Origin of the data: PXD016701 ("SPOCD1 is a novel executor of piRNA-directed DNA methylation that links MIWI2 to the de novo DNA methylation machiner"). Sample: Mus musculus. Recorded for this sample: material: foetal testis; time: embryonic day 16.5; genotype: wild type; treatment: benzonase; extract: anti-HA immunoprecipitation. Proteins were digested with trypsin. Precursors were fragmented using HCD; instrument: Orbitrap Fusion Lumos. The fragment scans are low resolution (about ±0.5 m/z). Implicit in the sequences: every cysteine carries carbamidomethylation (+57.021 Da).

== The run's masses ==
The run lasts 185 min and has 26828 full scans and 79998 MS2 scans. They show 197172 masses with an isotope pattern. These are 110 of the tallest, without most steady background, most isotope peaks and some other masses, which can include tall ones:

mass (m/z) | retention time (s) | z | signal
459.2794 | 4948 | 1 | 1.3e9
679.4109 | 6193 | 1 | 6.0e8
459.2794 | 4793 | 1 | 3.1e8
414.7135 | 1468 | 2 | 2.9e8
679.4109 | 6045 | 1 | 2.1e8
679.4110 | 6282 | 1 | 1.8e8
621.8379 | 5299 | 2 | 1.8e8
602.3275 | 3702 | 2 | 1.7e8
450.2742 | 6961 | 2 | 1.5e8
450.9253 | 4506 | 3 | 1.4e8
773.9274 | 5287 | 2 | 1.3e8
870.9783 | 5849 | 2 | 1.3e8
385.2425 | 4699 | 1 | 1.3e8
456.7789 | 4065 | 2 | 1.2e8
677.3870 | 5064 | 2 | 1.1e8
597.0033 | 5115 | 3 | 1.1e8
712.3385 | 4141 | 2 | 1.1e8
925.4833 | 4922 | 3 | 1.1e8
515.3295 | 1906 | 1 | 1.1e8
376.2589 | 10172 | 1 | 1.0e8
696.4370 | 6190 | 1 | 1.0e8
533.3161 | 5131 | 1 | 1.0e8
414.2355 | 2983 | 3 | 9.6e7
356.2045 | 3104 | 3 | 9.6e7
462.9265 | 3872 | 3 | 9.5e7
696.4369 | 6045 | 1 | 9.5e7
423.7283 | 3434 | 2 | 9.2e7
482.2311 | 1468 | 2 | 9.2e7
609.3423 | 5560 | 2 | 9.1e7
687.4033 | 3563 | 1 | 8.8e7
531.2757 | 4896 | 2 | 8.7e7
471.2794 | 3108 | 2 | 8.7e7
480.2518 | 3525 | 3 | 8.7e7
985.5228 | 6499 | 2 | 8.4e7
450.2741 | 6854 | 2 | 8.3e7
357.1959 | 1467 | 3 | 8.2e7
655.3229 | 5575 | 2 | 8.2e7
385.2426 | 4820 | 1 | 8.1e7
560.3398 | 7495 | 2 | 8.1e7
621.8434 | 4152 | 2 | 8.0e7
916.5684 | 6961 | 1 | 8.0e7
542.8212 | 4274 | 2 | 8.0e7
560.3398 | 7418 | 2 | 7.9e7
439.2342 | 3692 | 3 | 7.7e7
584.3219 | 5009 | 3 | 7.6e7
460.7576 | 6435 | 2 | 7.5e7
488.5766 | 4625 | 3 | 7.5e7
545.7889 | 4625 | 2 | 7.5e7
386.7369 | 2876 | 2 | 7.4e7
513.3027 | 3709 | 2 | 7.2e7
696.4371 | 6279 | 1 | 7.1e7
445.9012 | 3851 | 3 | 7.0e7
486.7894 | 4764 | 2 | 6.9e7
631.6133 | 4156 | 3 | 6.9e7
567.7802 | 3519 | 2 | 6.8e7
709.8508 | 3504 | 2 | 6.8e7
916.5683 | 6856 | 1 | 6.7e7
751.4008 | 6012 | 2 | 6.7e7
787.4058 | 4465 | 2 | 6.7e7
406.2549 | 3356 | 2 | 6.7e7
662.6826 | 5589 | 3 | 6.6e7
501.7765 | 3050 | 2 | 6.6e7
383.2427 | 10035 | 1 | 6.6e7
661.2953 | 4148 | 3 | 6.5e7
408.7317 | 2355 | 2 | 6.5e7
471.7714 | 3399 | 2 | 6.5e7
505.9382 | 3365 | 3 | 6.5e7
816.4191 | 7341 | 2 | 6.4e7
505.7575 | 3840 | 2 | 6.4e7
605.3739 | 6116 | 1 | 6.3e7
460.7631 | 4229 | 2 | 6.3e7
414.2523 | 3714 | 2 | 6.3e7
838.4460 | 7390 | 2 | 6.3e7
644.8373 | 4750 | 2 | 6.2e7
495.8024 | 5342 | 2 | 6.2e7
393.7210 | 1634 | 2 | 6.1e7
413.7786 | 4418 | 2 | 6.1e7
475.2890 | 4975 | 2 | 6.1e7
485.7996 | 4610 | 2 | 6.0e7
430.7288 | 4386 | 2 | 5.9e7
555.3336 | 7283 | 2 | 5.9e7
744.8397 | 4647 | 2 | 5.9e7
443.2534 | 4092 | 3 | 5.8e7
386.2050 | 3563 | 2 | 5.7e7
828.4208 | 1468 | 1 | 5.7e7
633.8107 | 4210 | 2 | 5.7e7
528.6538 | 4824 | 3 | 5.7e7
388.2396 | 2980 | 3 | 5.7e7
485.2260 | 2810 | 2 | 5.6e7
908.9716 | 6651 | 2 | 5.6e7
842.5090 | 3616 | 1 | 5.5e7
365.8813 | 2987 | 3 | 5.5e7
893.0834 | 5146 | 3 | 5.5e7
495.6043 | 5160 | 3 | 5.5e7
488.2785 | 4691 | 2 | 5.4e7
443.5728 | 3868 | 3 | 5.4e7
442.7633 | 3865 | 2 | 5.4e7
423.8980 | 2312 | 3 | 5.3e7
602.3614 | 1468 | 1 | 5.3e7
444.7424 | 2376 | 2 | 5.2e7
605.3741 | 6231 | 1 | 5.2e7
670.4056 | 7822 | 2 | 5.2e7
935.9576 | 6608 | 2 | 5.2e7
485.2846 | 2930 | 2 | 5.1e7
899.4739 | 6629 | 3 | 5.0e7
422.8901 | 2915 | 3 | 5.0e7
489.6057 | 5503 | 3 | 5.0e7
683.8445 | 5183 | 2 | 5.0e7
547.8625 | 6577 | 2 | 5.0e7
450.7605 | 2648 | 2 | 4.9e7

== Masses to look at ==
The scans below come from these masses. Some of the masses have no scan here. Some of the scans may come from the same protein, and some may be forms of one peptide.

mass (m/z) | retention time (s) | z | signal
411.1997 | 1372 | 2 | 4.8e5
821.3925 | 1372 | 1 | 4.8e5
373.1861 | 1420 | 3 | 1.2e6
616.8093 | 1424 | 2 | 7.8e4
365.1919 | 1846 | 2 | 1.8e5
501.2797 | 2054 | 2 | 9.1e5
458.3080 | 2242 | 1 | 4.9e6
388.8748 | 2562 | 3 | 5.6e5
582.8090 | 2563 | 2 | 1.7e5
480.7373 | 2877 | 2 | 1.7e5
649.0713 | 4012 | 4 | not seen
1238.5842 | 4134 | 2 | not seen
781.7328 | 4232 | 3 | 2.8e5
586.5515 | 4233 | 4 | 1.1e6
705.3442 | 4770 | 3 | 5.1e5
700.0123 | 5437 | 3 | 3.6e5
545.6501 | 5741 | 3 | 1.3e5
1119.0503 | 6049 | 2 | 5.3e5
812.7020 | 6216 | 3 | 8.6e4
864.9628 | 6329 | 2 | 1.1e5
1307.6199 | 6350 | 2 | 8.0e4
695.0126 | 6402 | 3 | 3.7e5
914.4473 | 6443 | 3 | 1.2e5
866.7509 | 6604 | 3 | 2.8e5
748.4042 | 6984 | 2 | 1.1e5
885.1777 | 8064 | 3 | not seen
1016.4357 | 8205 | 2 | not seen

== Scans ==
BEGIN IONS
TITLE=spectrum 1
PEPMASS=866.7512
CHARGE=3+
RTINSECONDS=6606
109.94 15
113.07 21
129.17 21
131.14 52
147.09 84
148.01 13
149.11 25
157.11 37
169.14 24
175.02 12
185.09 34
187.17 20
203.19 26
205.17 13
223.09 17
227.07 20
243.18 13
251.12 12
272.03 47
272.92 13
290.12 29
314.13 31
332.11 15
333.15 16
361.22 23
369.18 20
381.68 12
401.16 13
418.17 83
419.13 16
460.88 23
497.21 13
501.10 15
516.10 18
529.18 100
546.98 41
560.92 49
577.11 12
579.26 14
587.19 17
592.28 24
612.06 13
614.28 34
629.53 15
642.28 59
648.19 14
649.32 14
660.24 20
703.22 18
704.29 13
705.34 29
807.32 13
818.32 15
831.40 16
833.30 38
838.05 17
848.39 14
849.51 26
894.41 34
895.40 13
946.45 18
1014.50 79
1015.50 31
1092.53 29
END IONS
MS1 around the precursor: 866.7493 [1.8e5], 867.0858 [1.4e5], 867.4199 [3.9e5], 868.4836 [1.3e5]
Top candidate: GTMAPSFSSAAGQLATPESFIEPSSK
Posterior probability: 90%
Source protein: mRNA-decapping enzyme 1A (Dcp1a, Q91YD3)
What each peak is:
m/z 147.09: y(1) +K
m/z 418.17: y(4) +PSS
m/z 660.24: y(6) +IE
m/z 807.32: y(7) +F
m/z 894.41: y(8) +S
m/z 560.92: y(10)(2+) +PE
m/z 703.22: y(13)(2+) +LAT
m/z 831.40: y(16)(2+) +AGQ
m/z 290.12: b(3) +GTM
m/z 361.22: b(4) +A
m/z 401.16: y(4)-NH3
m/z 642.28: y(6)-H2O
m/z 272.03: b(3)-H2O
m/z 848.39: b(9)-H2O
m/z 131.14: a(2)
m/z 333.15: a(4)
m/z 419.13: y(4)+i
m/z 895.40: y(8)+i

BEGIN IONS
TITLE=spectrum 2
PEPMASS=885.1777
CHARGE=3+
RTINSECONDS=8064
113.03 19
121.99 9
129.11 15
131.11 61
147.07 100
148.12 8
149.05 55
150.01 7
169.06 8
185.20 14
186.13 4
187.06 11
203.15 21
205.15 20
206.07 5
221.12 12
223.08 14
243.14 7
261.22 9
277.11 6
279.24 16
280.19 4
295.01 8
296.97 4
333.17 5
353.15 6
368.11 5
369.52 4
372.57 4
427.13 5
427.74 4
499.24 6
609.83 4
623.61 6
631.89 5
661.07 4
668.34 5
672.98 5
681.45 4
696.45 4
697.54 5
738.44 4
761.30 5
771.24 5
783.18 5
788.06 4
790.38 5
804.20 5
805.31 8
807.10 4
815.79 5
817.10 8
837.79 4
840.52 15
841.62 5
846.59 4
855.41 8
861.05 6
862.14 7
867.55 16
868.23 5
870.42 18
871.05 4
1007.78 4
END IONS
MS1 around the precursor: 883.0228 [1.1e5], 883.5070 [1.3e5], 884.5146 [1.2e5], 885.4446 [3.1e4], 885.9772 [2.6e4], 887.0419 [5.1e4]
Top candidate: no confident match

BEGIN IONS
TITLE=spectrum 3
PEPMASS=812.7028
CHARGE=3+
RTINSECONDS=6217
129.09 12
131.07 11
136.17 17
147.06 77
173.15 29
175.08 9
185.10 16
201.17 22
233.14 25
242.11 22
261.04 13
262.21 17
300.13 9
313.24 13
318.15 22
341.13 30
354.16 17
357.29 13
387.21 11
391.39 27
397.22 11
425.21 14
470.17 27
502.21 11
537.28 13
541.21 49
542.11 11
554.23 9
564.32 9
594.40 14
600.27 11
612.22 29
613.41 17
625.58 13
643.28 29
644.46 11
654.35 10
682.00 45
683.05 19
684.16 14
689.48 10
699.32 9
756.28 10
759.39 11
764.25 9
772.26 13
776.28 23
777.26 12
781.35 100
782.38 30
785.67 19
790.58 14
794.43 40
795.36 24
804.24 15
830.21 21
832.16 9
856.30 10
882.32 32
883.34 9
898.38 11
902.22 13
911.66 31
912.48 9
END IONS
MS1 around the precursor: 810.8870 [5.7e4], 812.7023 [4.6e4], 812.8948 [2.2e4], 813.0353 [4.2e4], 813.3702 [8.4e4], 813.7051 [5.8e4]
Top candidate: ELRDFDLGGAPYGYTPFCDSR
Posterior probability: 90%
Source protein: UDP-glucose:glycoprotein glucosyltransferase 1 (Uggt2, E9Q4X2)
What each peak is:
m/z 175.08: y(1) +R
m/z 262.21: y(2) +S
m/z 537.28: y(4) +CD
m/z 781.35: y(6) +PF
m/z 882.32: y(7) +T
m/z 682.00: y(11)(2+)
m/z 776.28: b(6)
m/z 502.21: b(9)(2+) +LGG
m/z 643.28: b(5)-H2O
m/z 136.17: Imm-Y
m/z 644.46: b(5)-H2O+i
m/z 777.26: b(6)+i
m/z 782.38: y(6)+i
m/z 883.34: y(7)+i

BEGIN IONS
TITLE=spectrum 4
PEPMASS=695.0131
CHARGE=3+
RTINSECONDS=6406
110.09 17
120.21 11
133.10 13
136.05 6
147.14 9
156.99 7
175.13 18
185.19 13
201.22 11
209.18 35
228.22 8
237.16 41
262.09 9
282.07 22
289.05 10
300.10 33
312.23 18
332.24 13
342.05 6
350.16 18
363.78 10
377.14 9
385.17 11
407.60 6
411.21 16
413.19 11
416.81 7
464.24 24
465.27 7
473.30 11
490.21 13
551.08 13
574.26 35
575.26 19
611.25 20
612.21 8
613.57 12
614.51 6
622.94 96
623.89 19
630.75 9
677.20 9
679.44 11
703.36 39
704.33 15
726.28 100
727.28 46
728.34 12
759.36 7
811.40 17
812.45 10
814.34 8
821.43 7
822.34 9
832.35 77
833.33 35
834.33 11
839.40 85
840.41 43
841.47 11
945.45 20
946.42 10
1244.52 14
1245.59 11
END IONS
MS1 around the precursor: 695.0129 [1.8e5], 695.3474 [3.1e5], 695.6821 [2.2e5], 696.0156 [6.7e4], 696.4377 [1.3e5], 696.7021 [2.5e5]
Top candidate: HVINFDLPSDIEEYVHR
Posterior probability: 99%
Source protein: ATP-dependent RNA helicase DDX3X (Ddx3x, Q62167) (or a close relative)
What each peak is:
m/z 175.13: y(1) +R
m/z 312.23: y(2) +H
m/z 411.21: y(3) +V
m/z 574.26: y(4) +Y
m/z 703.36: y(5) +E
m/z 832.35: y(6) +E
m/z 416.81: y(6)(2+)
m/z 945.45: y(7) +I
m/z 473.30: y(7)(2+)
m/z 1244.52: y(10) +PSD
m/z 622.94: y(10)(2+)
m/z 679.44: y(11)(2+) +L
m/z 237.16: b(2) +HV
m/z 350.16: b(3) +I
m/z 464.24: b(4) +N
m/z 611.25: b(5) +F
m/z 726.28: b(6) +D
m/z 363.78: b(6)(2+)
m/z 839.40: b(7) +L
m/z 814.34: y(6)-H2O
m/z 332.24: b(3)-H2O
m/z 821.43: b(7)-H2O
m/z 822.34: b(7)-NH3
m/z 209.18: a(2)
m/z 811.40: a(7)
m/z 136.05: Imm-Y
m/z 465.27: b(4)+i
m/z 612.21: b(5)+i
m/z 704.33: y(5)+i
m/z 727.28: b(6)+i
m/z 833.33: y(6)+i
m/z 840.41: b(7)+i
m/z 946.42: y(7)+i
m/z 1245.59: y(10)+i

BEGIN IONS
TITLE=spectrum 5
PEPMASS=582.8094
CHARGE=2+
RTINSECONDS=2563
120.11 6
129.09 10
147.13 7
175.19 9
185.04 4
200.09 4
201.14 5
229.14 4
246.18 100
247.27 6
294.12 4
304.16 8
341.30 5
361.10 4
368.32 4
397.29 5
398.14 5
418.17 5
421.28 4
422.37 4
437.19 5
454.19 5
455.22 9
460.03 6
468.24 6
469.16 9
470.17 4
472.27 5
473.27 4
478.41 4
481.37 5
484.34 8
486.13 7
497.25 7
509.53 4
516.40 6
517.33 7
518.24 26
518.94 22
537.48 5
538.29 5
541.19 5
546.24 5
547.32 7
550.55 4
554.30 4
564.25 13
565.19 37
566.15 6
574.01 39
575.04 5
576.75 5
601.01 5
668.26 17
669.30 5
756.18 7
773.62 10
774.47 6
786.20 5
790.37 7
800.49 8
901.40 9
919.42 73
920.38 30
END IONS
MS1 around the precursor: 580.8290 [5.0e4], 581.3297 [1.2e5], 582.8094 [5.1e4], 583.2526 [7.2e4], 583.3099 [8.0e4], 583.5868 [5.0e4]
Top candidate: EGPGRPPLDAR
Posterior probability: 98%
Source protein: SR-related and CTD-associated factor 8 (Scaf8, Q6DID3)
What each peak is:
m/z 175.19: y(1) +R
m/z 246.18: y(2) +A
m/z 361.10: y(3) +D
m/z 668.26: y(6) +PPL
m/z 518.24: y(10)(2+)
m/z 341.30: b(4)
m/z 497.25: b(5) +R
m/z 919.42: b(9)
m/z 229.14: y(2)-NH3
m/z 554.30: y(5)-NH3
m/z 901.40: b(9)-H2O
m/z 469.16: a(5)
m/z 574.01: precursor-H2O(2+)
m/z 669.30: y(6)+i
m/z 920.38: b(9)+i

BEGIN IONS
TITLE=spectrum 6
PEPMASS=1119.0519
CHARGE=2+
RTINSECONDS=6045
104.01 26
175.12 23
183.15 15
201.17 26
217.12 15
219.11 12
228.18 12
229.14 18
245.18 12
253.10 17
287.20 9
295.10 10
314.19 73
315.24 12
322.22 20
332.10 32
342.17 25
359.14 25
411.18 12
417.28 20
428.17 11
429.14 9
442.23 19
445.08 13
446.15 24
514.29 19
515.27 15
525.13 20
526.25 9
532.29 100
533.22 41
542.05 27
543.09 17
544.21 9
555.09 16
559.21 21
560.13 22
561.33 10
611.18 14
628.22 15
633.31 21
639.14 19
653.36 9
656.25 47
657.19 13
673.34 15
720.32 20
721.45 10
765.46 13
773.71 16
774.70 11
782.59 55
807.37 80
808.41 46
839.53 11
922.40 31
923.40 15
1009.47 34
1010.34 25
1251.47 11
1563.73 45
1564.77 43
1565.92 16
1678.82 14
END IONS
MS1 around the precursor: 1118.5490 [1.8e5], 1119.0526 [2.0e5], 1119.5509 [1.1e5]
Top candidate: unassigned

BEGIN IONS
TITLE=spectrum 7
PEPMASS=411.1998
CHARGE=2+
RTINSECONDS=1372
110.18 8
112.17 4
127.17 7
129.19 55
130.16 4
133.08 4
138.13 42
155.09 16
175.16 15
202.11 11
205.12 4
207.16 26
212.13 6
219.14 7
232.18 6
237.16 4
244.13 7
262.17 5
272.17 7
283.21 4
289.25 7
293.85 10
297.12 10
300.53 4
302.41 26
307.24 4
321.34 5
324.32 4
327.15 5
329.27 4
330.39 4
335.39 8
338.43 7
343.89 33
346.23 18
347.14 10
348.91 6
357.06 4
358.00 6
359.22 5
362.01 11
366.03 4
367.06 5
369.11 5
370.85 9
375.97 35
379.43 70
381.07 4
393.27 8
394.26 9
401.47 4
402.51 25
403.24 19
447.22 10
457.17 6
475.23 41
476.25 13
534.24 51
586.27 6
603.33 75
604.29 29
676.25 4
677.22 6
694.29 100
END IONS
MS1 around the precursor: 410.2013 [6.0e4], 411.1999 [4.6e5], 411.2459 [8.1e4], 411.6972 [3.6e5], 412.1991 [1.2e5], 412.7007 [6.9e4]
Top candidate: AM(+15.99)KENGR
Posterior probability: 99%
Source protein: ATP-dependent RNA helicase DDX3X (Ddx3x, Q62167) (or a close relative)
What each peak is:
m/z 175.16: y(1) +R
m/z 232.18: y(2) +G
m/z 346.23: y(3) +N
m/z 475.23: y(4) +E
m/z 603.33: y(5) +K
m/z 302.41: y(5)(2+)
m/z 375.97: y(6)(2+) +M(+15.99)
m/z 219.14: b(2) +AM(+15.99)
m/z 476.25: b(4) +KE
m/z 457.17: y(4)-H2O
m/z 586.27: y(5)-NH3
m/z 202.11: b(2)-NH3
m/z 402.51: precursor-H2O(2+)
m/z 604.29: y(5)+i

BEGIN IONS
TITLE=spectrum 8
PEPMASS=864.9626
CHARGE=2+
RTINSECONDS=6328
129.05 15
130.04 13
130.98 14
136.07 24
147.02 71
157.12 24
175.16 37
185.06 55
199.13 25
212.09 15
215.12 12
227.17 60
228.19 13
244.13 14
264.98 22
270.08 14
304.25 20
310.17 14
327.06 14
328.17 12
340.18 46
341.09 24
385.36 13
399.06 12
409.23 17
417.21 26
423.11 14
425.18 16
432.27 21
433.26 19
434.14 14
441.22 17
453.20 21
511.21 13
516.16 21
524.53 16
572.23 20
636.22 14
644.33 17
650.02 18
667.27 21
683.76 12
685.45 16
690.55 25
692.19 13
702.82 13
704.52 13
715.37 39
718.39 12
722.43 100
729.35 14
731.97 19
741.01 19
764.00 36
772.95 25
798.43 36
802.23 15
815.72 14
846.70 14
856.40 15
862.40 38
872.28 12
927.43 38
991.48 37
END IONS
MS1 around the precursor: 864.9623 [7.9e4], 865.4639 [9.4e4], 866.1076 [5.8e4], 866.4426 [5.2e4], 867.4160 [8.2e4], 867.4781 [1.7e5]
Top candidate: LATPELLEM(+15.99)AQVLER
Posterior probability: 99%
Source protein: eEF1A lysine and N-terminal methyltransferase (Mettl13, Q91YR5)
What each peak is:
m/z 175.16: y(1) +R
m/z 304.25: y(2) +E
m/z 417.21: y(3) +L
m/z 516.16: y(4) +V
m/z 644.33: y(5) +Q
m/z 715.37: y(6) +A
m/z 862.40: y(7) +M(+15.99)
m/z 991.48: y(8) +E
m/z 722.43: y(12)(2+)
m/z 772.95: y(13)(2+) +T
m/z 185.06: b(2) +LA
m/z 157.12: a(2) or y(1)-H2O

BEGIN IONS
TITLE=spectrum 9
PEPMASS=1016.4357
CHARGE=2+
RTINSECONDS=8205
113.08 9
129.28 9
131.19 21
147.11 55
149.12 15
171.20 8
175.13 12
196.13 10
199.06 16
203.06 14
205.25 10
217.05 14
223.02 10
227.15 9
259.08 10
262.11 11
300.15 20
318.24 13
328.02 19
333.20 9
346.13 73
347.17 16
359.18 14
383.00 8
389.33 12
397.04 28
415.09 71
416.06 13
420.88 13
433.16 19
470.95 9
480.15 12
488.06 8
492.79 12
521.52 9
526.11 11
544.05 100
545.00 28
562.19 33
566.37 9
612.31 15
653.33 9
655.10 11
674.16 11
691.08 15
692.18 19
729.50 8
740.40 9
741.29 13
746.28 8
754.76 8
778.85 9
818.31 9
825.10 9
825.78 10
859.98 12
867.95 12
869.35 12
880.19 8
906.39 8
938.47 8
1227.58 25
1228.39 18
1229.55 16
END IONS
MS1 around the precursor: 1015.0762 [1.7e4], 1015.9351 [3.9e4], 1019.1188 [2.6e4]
Top candidate: no reliable match

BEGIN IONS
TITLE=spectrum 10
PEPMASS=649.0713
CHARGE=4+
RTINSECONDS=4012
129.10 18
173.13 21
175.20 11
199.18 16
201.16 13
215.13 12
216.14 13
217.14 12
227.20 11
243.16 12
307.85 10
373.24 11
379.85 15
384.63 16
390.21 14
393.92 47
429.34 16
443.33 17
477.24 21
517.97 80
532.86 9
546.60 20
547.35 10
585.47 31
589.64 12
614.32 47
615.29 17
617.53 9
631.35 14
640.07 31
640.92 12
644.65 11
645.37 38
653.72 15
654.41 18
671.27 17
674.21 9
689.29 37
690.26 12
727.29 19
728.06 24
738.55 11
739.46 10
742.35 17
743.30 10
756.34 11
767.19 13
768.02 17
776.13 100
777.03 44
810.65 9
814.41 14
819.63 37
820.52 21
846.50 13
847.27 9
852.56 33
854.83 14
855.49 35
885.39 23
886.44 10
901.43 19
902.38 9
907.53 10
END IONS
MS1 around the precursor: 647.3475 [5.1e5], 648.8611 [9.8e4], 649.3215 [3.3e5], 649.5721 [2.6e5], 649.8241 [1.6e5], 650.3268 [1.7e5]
Top candidate: SLSKGESPVASPFQNYSSIHSQSR
Posterior probability: 99%
Source protein: Anaphase-promoting complex subunit 1 (Anapc1, P53995)
What each peak is:
m/z 175.20: y(1) +R
m/z 390.21: y(3) +QS
m/z 477.24: y(4) +S
m/z 614.32: y(5) +H
m/z 307.85: y(5)(2+)
m/z 814.41: y(7) +SI
m/z 901.43: y(8) +S
m/z 532.86: y(9)(2+) +Y
m/z 776.13: y(13)(2+)
m/z 517.97: y(13)(3+)
m/z 819.63: y(14)(2+) +S
m/z 854.83: y(15)(2+) +A
m/z 201.16: b(2) +SL
m/z 689.29: b(7)
m/z 393.92: b(8)(2+) +P
m/z 885.39: b(9) +V
m/z 443.33: b(9)(2+)
m/z 671.27: b(7)-H2O
m/z 173.13: a(2)
m/z 727.29: y(6) or y(12)(2+)
m/z 615.29: y(5)+i
m/z 690.26: b(7)+i
m/z 886.44: b(9)+i
m/z 902.38: y(8)+i

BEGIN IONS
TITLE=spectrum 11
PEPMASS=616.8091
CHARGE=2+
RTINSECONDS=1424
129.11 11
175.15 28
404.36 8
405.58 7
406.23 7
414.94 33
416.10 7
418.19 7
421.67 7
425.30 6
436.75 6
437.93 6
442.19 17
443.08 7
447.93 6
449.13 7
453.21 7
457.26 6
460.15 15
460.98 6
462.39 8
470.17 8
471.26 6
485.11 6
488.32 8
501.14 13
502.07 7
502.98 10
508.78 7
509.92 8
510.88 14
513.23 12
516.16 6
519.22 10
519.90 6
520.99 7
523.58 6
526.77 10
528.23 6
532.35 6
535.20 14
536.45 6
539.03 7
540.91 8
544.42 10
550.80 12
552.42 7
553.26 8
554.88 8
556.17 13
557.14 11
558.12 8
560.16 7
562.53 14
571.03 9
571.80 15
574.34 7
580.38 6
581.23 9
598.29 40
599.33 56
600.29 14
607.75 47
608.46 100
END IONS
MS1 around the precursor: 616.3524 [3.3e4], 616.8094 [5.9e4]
Top candidate: QQAKEEDKEK
Posterior probability: 90%
Source protein: Histone-lysine N-methyltransferase SETD1A (Setd1a, E9PYH6)
What each peak is:
m/z 404.36: y(3) +KEK
m/z 519.22: y(4) +D
m/z 129.11: y(1)-H2O
m/z 607.75: precursor-H2O(2+)

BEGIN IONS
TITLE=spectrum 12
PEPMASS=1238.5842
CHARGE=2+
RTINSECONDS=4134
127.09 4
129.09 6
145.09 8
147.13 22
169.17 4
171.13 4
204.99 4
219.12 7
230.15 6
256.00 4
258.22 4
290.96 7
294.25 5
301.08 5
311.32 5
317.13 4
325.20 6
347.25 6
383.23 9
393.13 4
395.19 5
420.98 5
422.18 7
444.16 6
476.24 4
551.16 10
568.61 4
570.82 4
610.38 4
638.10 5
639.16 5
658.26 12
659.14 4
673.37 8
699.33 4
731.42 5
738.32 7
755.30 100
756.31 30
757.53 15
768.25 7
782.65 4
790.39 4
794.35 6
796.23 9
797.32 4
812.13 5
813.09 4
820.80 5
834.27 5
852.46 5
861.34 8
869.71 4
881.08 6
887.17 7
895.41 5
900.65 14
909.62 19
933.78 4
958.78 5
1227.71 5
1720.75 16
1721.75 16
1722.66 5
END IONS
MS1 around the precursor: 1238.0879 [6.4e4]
Top candidate: no peptide assigned

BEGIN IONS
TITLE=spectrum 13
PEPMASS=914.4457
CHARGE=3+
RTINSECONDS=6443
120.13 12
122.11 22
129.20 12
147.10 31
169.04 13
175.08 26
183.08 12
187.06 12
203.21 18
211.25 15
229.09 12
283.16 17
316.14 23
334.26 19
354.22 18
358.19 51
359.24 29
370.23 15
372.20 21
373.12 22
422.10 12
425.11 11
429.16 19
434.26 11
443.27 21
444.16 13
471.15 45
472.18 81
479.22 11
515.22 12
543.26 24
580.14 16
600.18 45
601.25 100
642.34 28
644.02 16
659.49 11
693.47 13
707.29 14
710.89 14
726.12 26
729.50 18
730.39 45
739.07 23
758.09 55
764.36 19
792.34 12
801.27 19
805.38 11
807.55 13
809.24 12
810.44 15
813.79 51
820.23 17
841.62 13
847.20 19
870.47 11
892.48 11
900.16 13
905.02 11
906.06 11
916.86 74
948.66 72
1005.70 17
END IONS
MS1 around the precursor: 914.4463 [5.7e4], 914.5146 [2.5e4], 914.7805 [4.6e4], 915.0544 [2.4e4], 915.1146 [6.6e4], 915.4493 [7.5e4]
Top candidate: SDTPAM(+15.99)LNPANVPTHLM(+15.99)VLCCVLR
Posterior probability: 90%
Source protein: Constitutive coactivator of PPAR-gamma-like protein 1 (FAM120A, Q6A0A9)
What each peak is:
m/z 175.08: y(1) +R
m/z 707.29: y(5)
m/z 354.22: y(5)(2+)
m/z 820.23: y(6) +L
m/z 758.09: y(12)(2+)
m/z 807.55: y(13)(2+) +V
m/z 900.16: y(15)(2+) +AN
m/z 948.66: y(16)(2+) +P
m/z 1005.70: y(17)(2+) +N
m/z 813.79: y(21)(3+)
m/z 203.21: b(2) +SD
m/z 472.18: b(5) +TPA
m/z 370.23: y(3)-NH3
m/z 601.25: b(6)-H2O

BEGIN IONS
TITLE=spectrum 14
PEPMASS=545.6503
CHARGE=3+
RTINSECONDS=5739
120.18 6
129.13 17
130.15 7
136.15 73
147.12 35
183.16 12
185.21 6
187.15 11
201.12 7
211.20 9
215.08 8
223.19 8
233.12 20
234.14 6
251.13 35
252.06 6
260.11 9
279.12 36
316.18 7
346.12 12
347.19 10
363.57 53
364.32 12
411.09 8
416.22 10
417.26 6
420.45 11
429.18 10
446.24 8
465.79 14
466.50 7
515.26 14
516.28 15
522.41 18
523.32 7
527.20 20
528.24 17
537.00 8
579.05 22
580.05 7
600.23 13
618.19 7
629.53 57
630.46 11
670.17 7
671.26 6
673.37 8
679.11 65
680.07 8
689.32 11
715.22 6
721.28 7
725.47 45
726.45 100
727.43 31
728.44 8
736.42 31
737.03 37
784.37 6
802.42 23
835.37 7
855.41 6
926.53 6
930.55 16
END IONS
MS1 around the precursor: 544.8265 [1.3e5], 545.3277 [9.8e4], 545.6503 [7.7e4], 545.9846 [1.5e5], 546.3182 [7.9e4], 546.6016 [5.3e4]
Top candidate: YDVTLLKENLSVIK
Posterior probability: 99%
Source protein: UDP-glucose:glycoprotein glucosyltransferase 1 (Uggt2, E9Q4X2)
What each peak is:
m/z 147.12: y(1) +K
m/z 260.11: y(2) +I
m/z 446.24: y(4) +SV
m/z 673.37: y(6) +NL
m/z 802.42: y(7) +E
m/z 930.55: y(8) +K
m/z 465.79: y(8)(2+)
m/z 522.41: y(9)(2+) +L
m/z 579.05: y(10)(2+) +L
m/z 629.53: y(11)(2+) +T
m/z 679.11: y(12)(2+) +V
m/z 736.42: y(13)(2+) +D
m/z 279.12: b(2) +YD
m/z 129.13: y(1)-H2O
m/z 429.18: y(4)-NH3
m/z 251.13: a(2)
m/z 136.15: Imm-Y

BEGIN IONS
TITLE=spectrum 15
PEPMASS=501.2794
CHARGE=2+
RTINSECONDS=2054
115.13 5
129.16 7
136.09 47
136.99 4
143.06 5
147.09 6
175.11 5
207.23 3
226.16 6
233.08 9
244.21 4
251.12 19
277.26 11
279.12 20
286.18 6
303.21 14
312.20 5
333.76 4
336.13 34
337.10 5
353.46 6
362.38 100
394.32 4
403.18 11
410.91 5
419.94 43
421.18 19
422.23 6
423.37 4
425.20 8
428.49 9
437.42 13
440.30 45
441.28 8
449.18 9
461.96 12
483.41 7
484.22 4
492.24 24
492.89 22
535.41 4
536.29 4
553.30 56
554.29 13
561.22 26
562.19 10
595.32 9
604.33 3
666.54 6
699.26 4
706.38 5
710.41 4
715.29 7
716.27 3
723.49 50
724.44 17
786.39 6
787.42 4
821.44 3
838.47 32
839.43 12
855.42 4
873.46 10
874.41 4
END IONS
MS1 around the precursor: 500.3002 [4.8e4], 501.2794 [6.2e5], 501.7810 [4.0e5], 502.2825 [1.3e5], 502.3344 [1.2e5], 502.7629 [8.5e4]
Top candidate: unknown

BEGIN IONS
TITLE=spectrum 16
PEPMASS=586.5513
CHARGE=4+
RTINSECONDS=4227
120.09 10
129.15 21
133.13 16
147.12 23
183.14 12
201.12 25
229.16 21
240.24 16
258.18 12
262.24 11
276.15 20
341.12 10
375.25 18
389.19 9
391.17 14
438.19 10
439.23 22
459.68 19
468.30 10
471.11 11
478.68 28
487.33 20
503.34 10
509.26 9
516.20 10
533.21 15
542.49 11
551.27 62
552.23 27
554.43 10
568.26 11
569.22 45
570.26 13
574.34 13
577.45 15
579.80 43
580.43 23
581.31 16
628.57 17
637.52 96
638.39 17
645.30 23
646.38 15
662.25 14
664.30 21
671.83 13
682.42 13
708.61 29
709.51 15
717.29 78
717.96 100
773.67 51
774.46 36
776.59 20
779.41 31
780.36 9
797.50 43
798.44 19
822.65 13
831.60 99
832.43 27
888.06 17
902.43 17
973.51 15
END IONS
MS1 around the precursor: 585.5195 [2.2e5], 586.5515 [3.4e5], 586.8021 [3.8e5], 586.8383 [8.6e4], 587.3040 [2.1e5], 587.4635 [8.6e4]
Top candidate: EKTPLIDLCDGQAEQAAKVEK
Posterior probability: 99%
Source protein: Constitutive coactivator of PPAR-gamma-like protein 1 (FAM120A, Q6A0A9)
What each peak is:
m/z 147.12: y(1) +K
m/z 276.15: y(2) +E
m/z 375.25: y(3) +V
m/z 503.34: y(4) +K
m/z 574.34: y(5) +A
m/z 645.30: y(6) +A
m/z 902.43: y(8) +EQ
m/z 973.51: y(9) +A
m/z 551.27: y(10)(2+) +Q
m/z 579.80: y(11)(2+) +G
m/z 637.52: y(12)(2+) +D
m/z 717.29: y(13)(2+) +C
m/z 831.60: y(15)(2+) +DL
m/z 888.06: y(16)(2+) +I
m/z 258.18: b(2) +EK
m/z 569.22: b(5) +TPL
m/z 682.42: b(6) +I
m/z 797.50: b(7) +D
m/z 129.15: y(1)-H2O
m/z 240.24: b(2)-H2O
m/z 341.12: b(3)-H2O
m/z 438.19: b(4)-H2O
m/z 439.23: b(4)-NH3
m/z 779.41: b(7)-H2O
m/z 773.67: y(7) or y(14)(2+)
m/z 570.26: b(5)+i
m/z 780.36: b(7)-H2O+i
m/z 798.44: b(7)+i

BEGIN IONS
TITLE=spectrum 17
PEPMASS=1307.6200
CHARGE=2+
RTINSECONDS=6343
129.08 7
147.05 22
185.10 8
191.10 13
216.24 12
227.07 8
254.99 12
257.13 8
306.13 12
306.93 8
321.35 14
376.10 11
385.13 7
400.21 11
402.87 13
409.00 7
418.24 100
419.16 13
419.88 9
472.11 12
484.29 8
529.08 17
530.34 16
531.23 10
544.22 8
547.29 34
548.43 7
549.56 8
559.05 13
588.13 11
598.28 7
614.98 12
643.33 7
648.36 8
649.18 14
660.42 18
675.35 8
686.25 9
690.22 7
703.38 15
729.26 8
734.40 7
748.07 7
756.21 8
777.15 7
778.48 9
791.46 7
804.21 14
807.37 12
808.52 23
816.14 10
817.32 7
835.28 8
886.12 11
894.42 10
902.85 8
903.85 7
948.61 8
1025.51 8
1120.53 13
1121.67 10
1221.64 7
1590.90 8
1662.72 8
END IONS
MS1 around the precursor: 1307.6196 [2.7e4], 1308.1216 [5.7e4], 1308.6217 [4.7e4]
Compared with scan 1, this peptide measures about 15.99 Da heavier. Recurring here: scan 1's y(1), y(4), y(6), y(7), y(8) and y(13)(2+). Moved by the same mass: that scan's b(3) to 306.13.
Top candidate: GTM(+15.99)APSFSSAAGQLATPESFIEPSSK
Posterior probability: 90%
Source protein: mRNA-decapping enzyme 1A (Dcp1a, Q91YD3)
What each peak is:
m/z 147.05: y(1) +K
m/z 321.35: y(3) +SS
m/z 418.24: y(4) +P
m/z 547.29: y(5) +E
m/z 660.42: y(6) +I
m/z 807.37: y(7) +F
m/z 894.42: y(8) +S
m/z 1120.53: y(10) +PE
m/z 1221.64: y(11) +T
m/z 703.38: y(13)(2+) +LA
m/z 1590.90: y(15) +GQ
m/z 306.13: b(3) +GTM(+15.99)
m/z 129.08: y(1)-H2O
m/z 216.24: y(2)-H2O
m/z 400.21: y(4)-H2O
m/z 530.34: y(5)-NH3
m/z 643.33: y(6)-NH3
m/z 544.22: b(6)-NH3
m/z 690.22: b(7)-H2O
m/z 419.16: y(4)+i
m/z 548.43: y(5)+i
m/z 1121.67: y(10)+i

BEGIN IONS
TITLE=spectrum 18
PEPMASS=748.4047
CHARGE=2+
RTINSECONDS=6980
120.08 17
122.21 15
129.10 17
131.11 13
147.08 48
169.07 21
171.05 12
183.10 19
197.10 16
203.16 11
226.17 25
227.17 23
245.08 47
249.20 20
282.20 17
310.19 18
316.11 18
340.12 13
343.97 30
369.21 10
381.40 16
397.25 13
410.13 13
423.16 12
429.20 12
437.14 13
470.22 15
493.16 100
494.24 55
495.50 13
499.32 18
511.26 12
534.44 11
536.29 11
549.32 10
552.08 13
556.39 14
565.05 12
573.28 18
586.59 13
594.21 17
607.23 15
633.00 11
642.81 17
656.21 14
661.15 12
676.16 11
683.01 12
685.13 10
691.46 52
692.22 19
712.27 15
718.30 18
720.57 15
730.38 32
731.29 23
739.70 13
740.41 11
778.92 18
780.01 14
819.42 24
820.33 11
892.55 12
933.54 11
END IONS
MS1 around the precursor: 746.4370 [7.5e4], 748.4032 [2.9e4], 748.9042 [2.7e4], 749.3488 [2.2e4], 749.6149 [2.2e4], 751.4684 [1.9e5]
Top candidate: LAPVLLGNPQPM(+15.99)VM
Posterior probability: 98%
Source protein: Anaphase-promoting complex subunit 1 (Anapc1, P53995)
What each peak is:
m/z 249.20: y(2) +VM
m/z 493.16: y(4) +PM(+15.99)
m/z 718.30: y(6) +PQ
m/z 282.20: b(3) +LAP
m/z 381.40: b(4) +V
m/z 607.23: b(6) +LL
m/z 739.70: precursor-H2O(2+)

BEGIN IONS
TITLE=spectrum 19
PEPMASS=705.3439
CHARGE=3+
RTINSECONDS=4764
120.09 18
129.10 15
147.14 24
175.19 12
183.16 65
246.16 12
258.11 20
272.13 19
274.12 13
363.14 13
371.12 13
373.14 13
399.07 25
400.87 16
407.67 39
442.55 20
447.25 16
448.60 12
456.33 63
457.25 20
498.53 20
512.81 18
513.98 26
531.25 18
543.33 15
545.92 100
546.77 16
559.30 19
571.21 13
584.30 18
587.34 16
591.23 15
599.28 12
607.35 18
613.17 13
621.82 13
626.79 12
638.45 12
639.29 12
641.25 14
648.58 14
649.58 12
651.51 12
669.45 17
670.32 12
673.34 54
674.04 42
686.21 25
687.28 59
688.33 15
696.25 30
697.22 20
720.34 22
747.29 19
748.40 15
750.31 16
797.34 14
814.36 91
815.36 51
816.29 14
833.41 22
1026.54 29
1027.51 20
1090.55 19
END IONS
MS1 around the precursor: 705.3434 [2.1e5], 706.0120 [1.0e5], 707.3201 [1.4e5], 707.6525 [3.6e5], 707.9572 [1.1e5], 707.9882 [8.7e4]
Top candidate: GSHM(+15.99)GTVQPIPCLLSM(+15.99)PTR
Posterior probability: 99%
Source protein: Constitutive coactivator of PPAR-gamma-like protein 1 (FAM120A, Q6A0A9)
What each peak is:
m/z 175.19: y(1) +R
m/z 373.14: y(3) +PT
m/z 607.35: y(5) +SM(+15.99)
m/z 720.34: y(6) +L
m/z 833.41: y(7) +L
m/z 1090.55: y(9) +PC
m/z 545.92: y(9)(2+)
m/z 587.34: b(6)
m/z 686.21: b(7) +V
m/z 814.36: b(8) +Q
m/z 407.67: b(8)(2+)
m/z 456.33: b(9)(2+) +P
m/z 512.81: b(10)(2+) +I
m/z 641.25: b(12)(2+) +PC
m/z 258.11: y(2)-H2O
m/z 797.34: b(8)-NH3
m/z 447.25: b(9)-H2O(2+)
m/z 815.36: b(8)+i

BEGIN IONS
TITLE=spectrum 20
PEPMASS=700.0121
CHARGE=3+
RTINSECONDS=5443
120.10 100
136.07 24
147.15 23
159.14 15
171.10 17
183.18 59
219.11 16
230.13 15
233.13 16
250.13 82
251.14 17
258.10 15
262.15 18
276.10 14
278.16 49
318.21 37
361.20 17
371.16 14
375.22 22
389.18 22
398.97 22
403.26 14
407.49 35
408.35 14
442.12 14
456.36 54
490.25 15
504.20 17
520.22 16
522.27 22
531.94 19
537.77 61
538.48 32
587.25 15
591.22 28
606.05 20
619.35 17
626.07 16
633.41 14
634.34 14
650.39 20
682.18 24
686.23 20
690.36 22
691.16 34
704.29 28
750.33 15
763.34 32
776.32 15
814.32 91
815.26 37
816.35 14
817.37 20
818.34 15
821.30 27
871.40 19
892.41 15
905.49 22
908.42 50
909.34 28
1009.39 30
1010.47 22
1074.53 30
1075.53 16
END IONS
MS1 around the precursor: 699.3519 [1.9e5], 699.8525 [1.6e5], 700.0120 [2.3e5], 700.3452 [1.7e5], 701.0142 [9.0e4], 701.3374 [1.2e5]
Against scan 19, this peptide measures about 16.00 Da lighter. Shared peaks include scan 19's b(6), b(7), b(8), b(8)(2+) and b(9)(2+). Shifted by that mass, divided by the ion's charge: scan 19's y(5) to 591.22, y(6) to 704.29, y(7) to 817.37, y(9) to 1074.53, y(9)(2+) to 537.77.
Top candidate: GSHM(+15.99)GTVQPIPCLLSMPTR
Posterior probability: 99%
Source protein: Constitutive coactivator of PPAR-gamma-like protein 1 (FAM120A, Q6A0A9)
What each peak is:
m/z 276.10: y(2) +TR
m/z 504.20: y(4) +MP
m/z 591.22: y(5) +S
m/z 704.29: y(6) +L
m/z 817.37: y(7) +L
m/z 1074.53: y(9) +PC
m/z 537.77: y(9)(2+)
m/z 587.25: b(6)
m/z 686.23: b(7) +V
m/z 814.32: b(8) +Q
m/z 407.49: b(8)(2+)
m/z 456.36: b(9)(2+) +P
m/z 258.10: y(2)-H2O
m/z 815.26: b(8)+i
m/z 1075.53: y(9)+i

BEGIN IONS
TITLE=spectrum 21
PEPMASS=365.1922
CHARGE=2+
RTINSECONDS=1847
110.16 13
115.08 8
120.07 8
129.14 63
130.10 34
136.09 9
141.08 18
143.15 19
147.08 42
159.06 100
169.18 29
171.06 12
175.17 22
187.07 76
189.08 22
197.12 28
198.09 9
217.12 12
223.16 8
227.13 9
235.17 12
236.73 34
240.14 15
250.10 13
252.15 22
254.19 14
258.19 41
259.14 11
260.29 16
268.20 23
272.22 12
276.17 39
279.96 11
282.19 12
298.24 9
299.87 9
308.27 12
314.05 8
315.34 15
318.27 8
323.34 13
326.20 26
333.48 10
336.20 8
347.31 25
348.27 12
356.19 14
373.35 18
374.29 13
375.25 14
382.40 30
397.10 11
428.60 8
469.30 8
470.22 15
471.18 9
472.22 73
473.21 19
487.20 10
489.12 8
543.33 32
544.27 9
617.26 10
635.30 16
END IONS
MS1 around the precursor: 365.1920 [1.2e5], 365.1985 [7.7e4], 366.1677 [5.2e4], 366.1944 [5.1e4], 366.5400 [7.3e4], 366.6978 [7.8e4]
Top candidate: DAAPVEK
Posterior probability: 95%
Source protein: Anaphase-promoting complex subunit 1 (Anapc1, P53995)
What each peak is:
m/z 147.08: y(1) +K
m/z 276.17: y(2) +E
m/z 375.25: y(3) +V
m/z 472.22: y(4) +P
m/z 236.73: y(4)(2+)
m/z 543.33: y(5) +A
m/z 187.07: b(2) +DA
m/z 258.19: b(3) +A
m/z 129.14: y(1)-H2O
m/z 240.14: b(3)-H2O
m/z 159.06: a(2)
m/z 356.19: precursor-H2O(2+)
m/z 473.21: y(4)+i
m/z 544.27: y(5)+i

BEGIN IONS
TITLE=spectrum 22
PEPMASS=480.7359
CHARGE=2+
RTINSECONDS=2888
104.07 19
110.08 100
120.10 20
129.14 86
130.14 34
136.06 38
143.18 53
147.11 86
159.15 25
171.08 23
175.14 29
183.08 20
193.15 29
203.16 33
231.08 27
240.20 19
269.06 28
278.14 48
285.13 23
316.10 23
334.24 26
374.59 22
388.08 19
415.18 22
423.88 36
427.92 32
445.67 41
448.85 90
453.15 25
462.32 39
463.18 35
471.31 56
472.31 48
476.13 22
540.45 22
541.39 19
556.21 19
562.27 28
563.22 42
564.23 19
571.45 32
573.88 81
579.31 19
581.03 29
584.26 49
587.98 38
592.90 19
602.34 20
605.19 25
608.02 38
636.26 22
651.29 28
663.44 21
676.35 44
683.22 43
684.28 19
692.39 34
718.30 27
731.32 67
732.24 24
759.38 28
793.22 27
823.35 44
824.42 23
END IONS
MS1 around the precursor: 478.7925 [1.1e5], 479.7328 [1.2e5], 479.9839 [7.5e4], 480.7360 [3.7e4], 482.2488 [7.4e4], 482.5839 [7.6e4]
Top candidate: HMSDLVMK
Posterior probability: 99%
Source protein: UDP-glucose:glycoprotein glucosyltransferase 1 (Uggt2, E9Q4X2)
What each peak is:
m/z 147.11: y(1) +K
m/z 278.14: y(2) +M
m/z 605.19: y(5) +DLV
m/z 692.39: y(6) +S
m/z 823.35: y(7) +M
m/z 269.06: b(2) +HM
m/z 584.26: b(5) +SDL
m/z 683.22: b(6) +V
m/z 129.14: y(1)-H2O
m/z 453.15: b(4)-H2O
m/z 556.21: a(5)
m/z 104.07: Imm-M
m/z 684.28: b(6)+i
m/z 824.42: y(7)+i

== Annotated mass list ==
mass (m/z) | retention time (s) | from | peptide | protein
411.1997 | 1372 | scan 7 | AM(+15.99)KENGR | Ddx3x (or a close relative)
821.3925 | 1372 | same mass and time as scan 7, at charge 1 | AM(+15.99)KENGR | Ddx3x (or a close relative)
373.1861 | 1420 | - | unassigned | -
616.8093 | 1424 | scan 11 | QQAKEEDKEK | Setd1a
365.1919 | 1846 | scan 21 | DAAPVEK | Anapc1
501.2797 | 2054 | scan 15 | unassigned | -
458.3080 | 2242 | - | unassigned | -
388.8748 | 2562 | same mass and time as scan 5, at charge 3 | EGPGRPPLDAR | Scaf8
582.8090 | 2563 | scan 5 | EGPGRPPLDAR | Scaf8
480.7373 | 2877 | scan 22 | HMSDLVMK | Uggt2
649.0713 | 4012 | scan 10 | SLSKGESPVASPFQNYSSIHSQSR | Anapc1
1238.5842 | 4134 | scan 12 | unassigned | -
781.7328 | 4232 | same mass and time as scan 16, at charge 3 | EKTPLIDLCDGQAEQAAKVEK | FAM120A
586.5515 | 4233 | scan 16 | EKTPLIDLCDGQAEQAAKVEK | FAM120A
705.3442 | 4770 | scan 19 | GSHM(+15.99)GTVQPIPCLLSM(+15.99)PTR | FAM120A
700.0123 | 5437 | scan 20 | GSHM(+15.99)GTVQPIPCLLSMPTR | FAM120A
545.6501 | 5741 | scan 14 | YDVTLLKENLSVIK | Uggt2
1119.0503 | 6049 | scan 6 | unassigned | -
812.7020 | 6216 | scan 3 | ELRDFDLGGAPYGYTPFCDSR | Uggt2
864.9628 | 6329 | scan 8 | LATPELLEM(+15.99)AQVLER | Mettl13
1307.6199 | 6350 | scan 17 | GTM(+15.99)APSFSSAAGQLATPESFIEPSSK | Dcp1a
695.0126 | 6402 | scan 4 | HVINFDLPSDIEEYVHR | Ddx3x (or a close relative)
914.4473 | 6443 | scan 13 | SDTPAM(+15.99)LNPANVPTHLM(+15.99)VLCCVLR | FAM120A
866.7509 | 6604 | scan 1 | GTMAPSFSSAAGQLATPESFIEPSSK | Dcp1a
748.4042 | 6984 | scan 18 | LAPVLLGNPQPM(+15.99)VM | Anapc1
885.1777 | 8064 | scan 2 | unassigned | -
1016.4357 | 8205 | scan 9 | unassigned | -

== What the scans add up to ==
- Scans 3, 14 and 22: 3 peptides of UDP-glucose:glycoprotein glucosyltransferase 1 (Uggt2, E9Q4X2). These scans cover residues 909-916, 931-944 and 1332-1352 of its 1504 residues.
- Scans 4 and 7: 2 peptides of ATP-dependent RNA helicase DDX3X (Ddx3x, Q62167). These scans cover residues 253-259 and 512-528 of its 662 residues. Each could also come from a close relative.
- Scans 10, 18 and 21: 3 peptides of Anaphase-promoting complex subunit 1 (Anapc1, P53995). These scans cover residues 307-330, 478-484 and 1931-1944 of its 1944 residues.
- Scans 13, 16, 19 and 20: 3 peptides of Constitutive coactivator of PPAR-gamma-like protein 1 (FAM120A, Q6A0A9). These scans cover residues 518-536, 695-718 and 815-835 of its 1112 residues.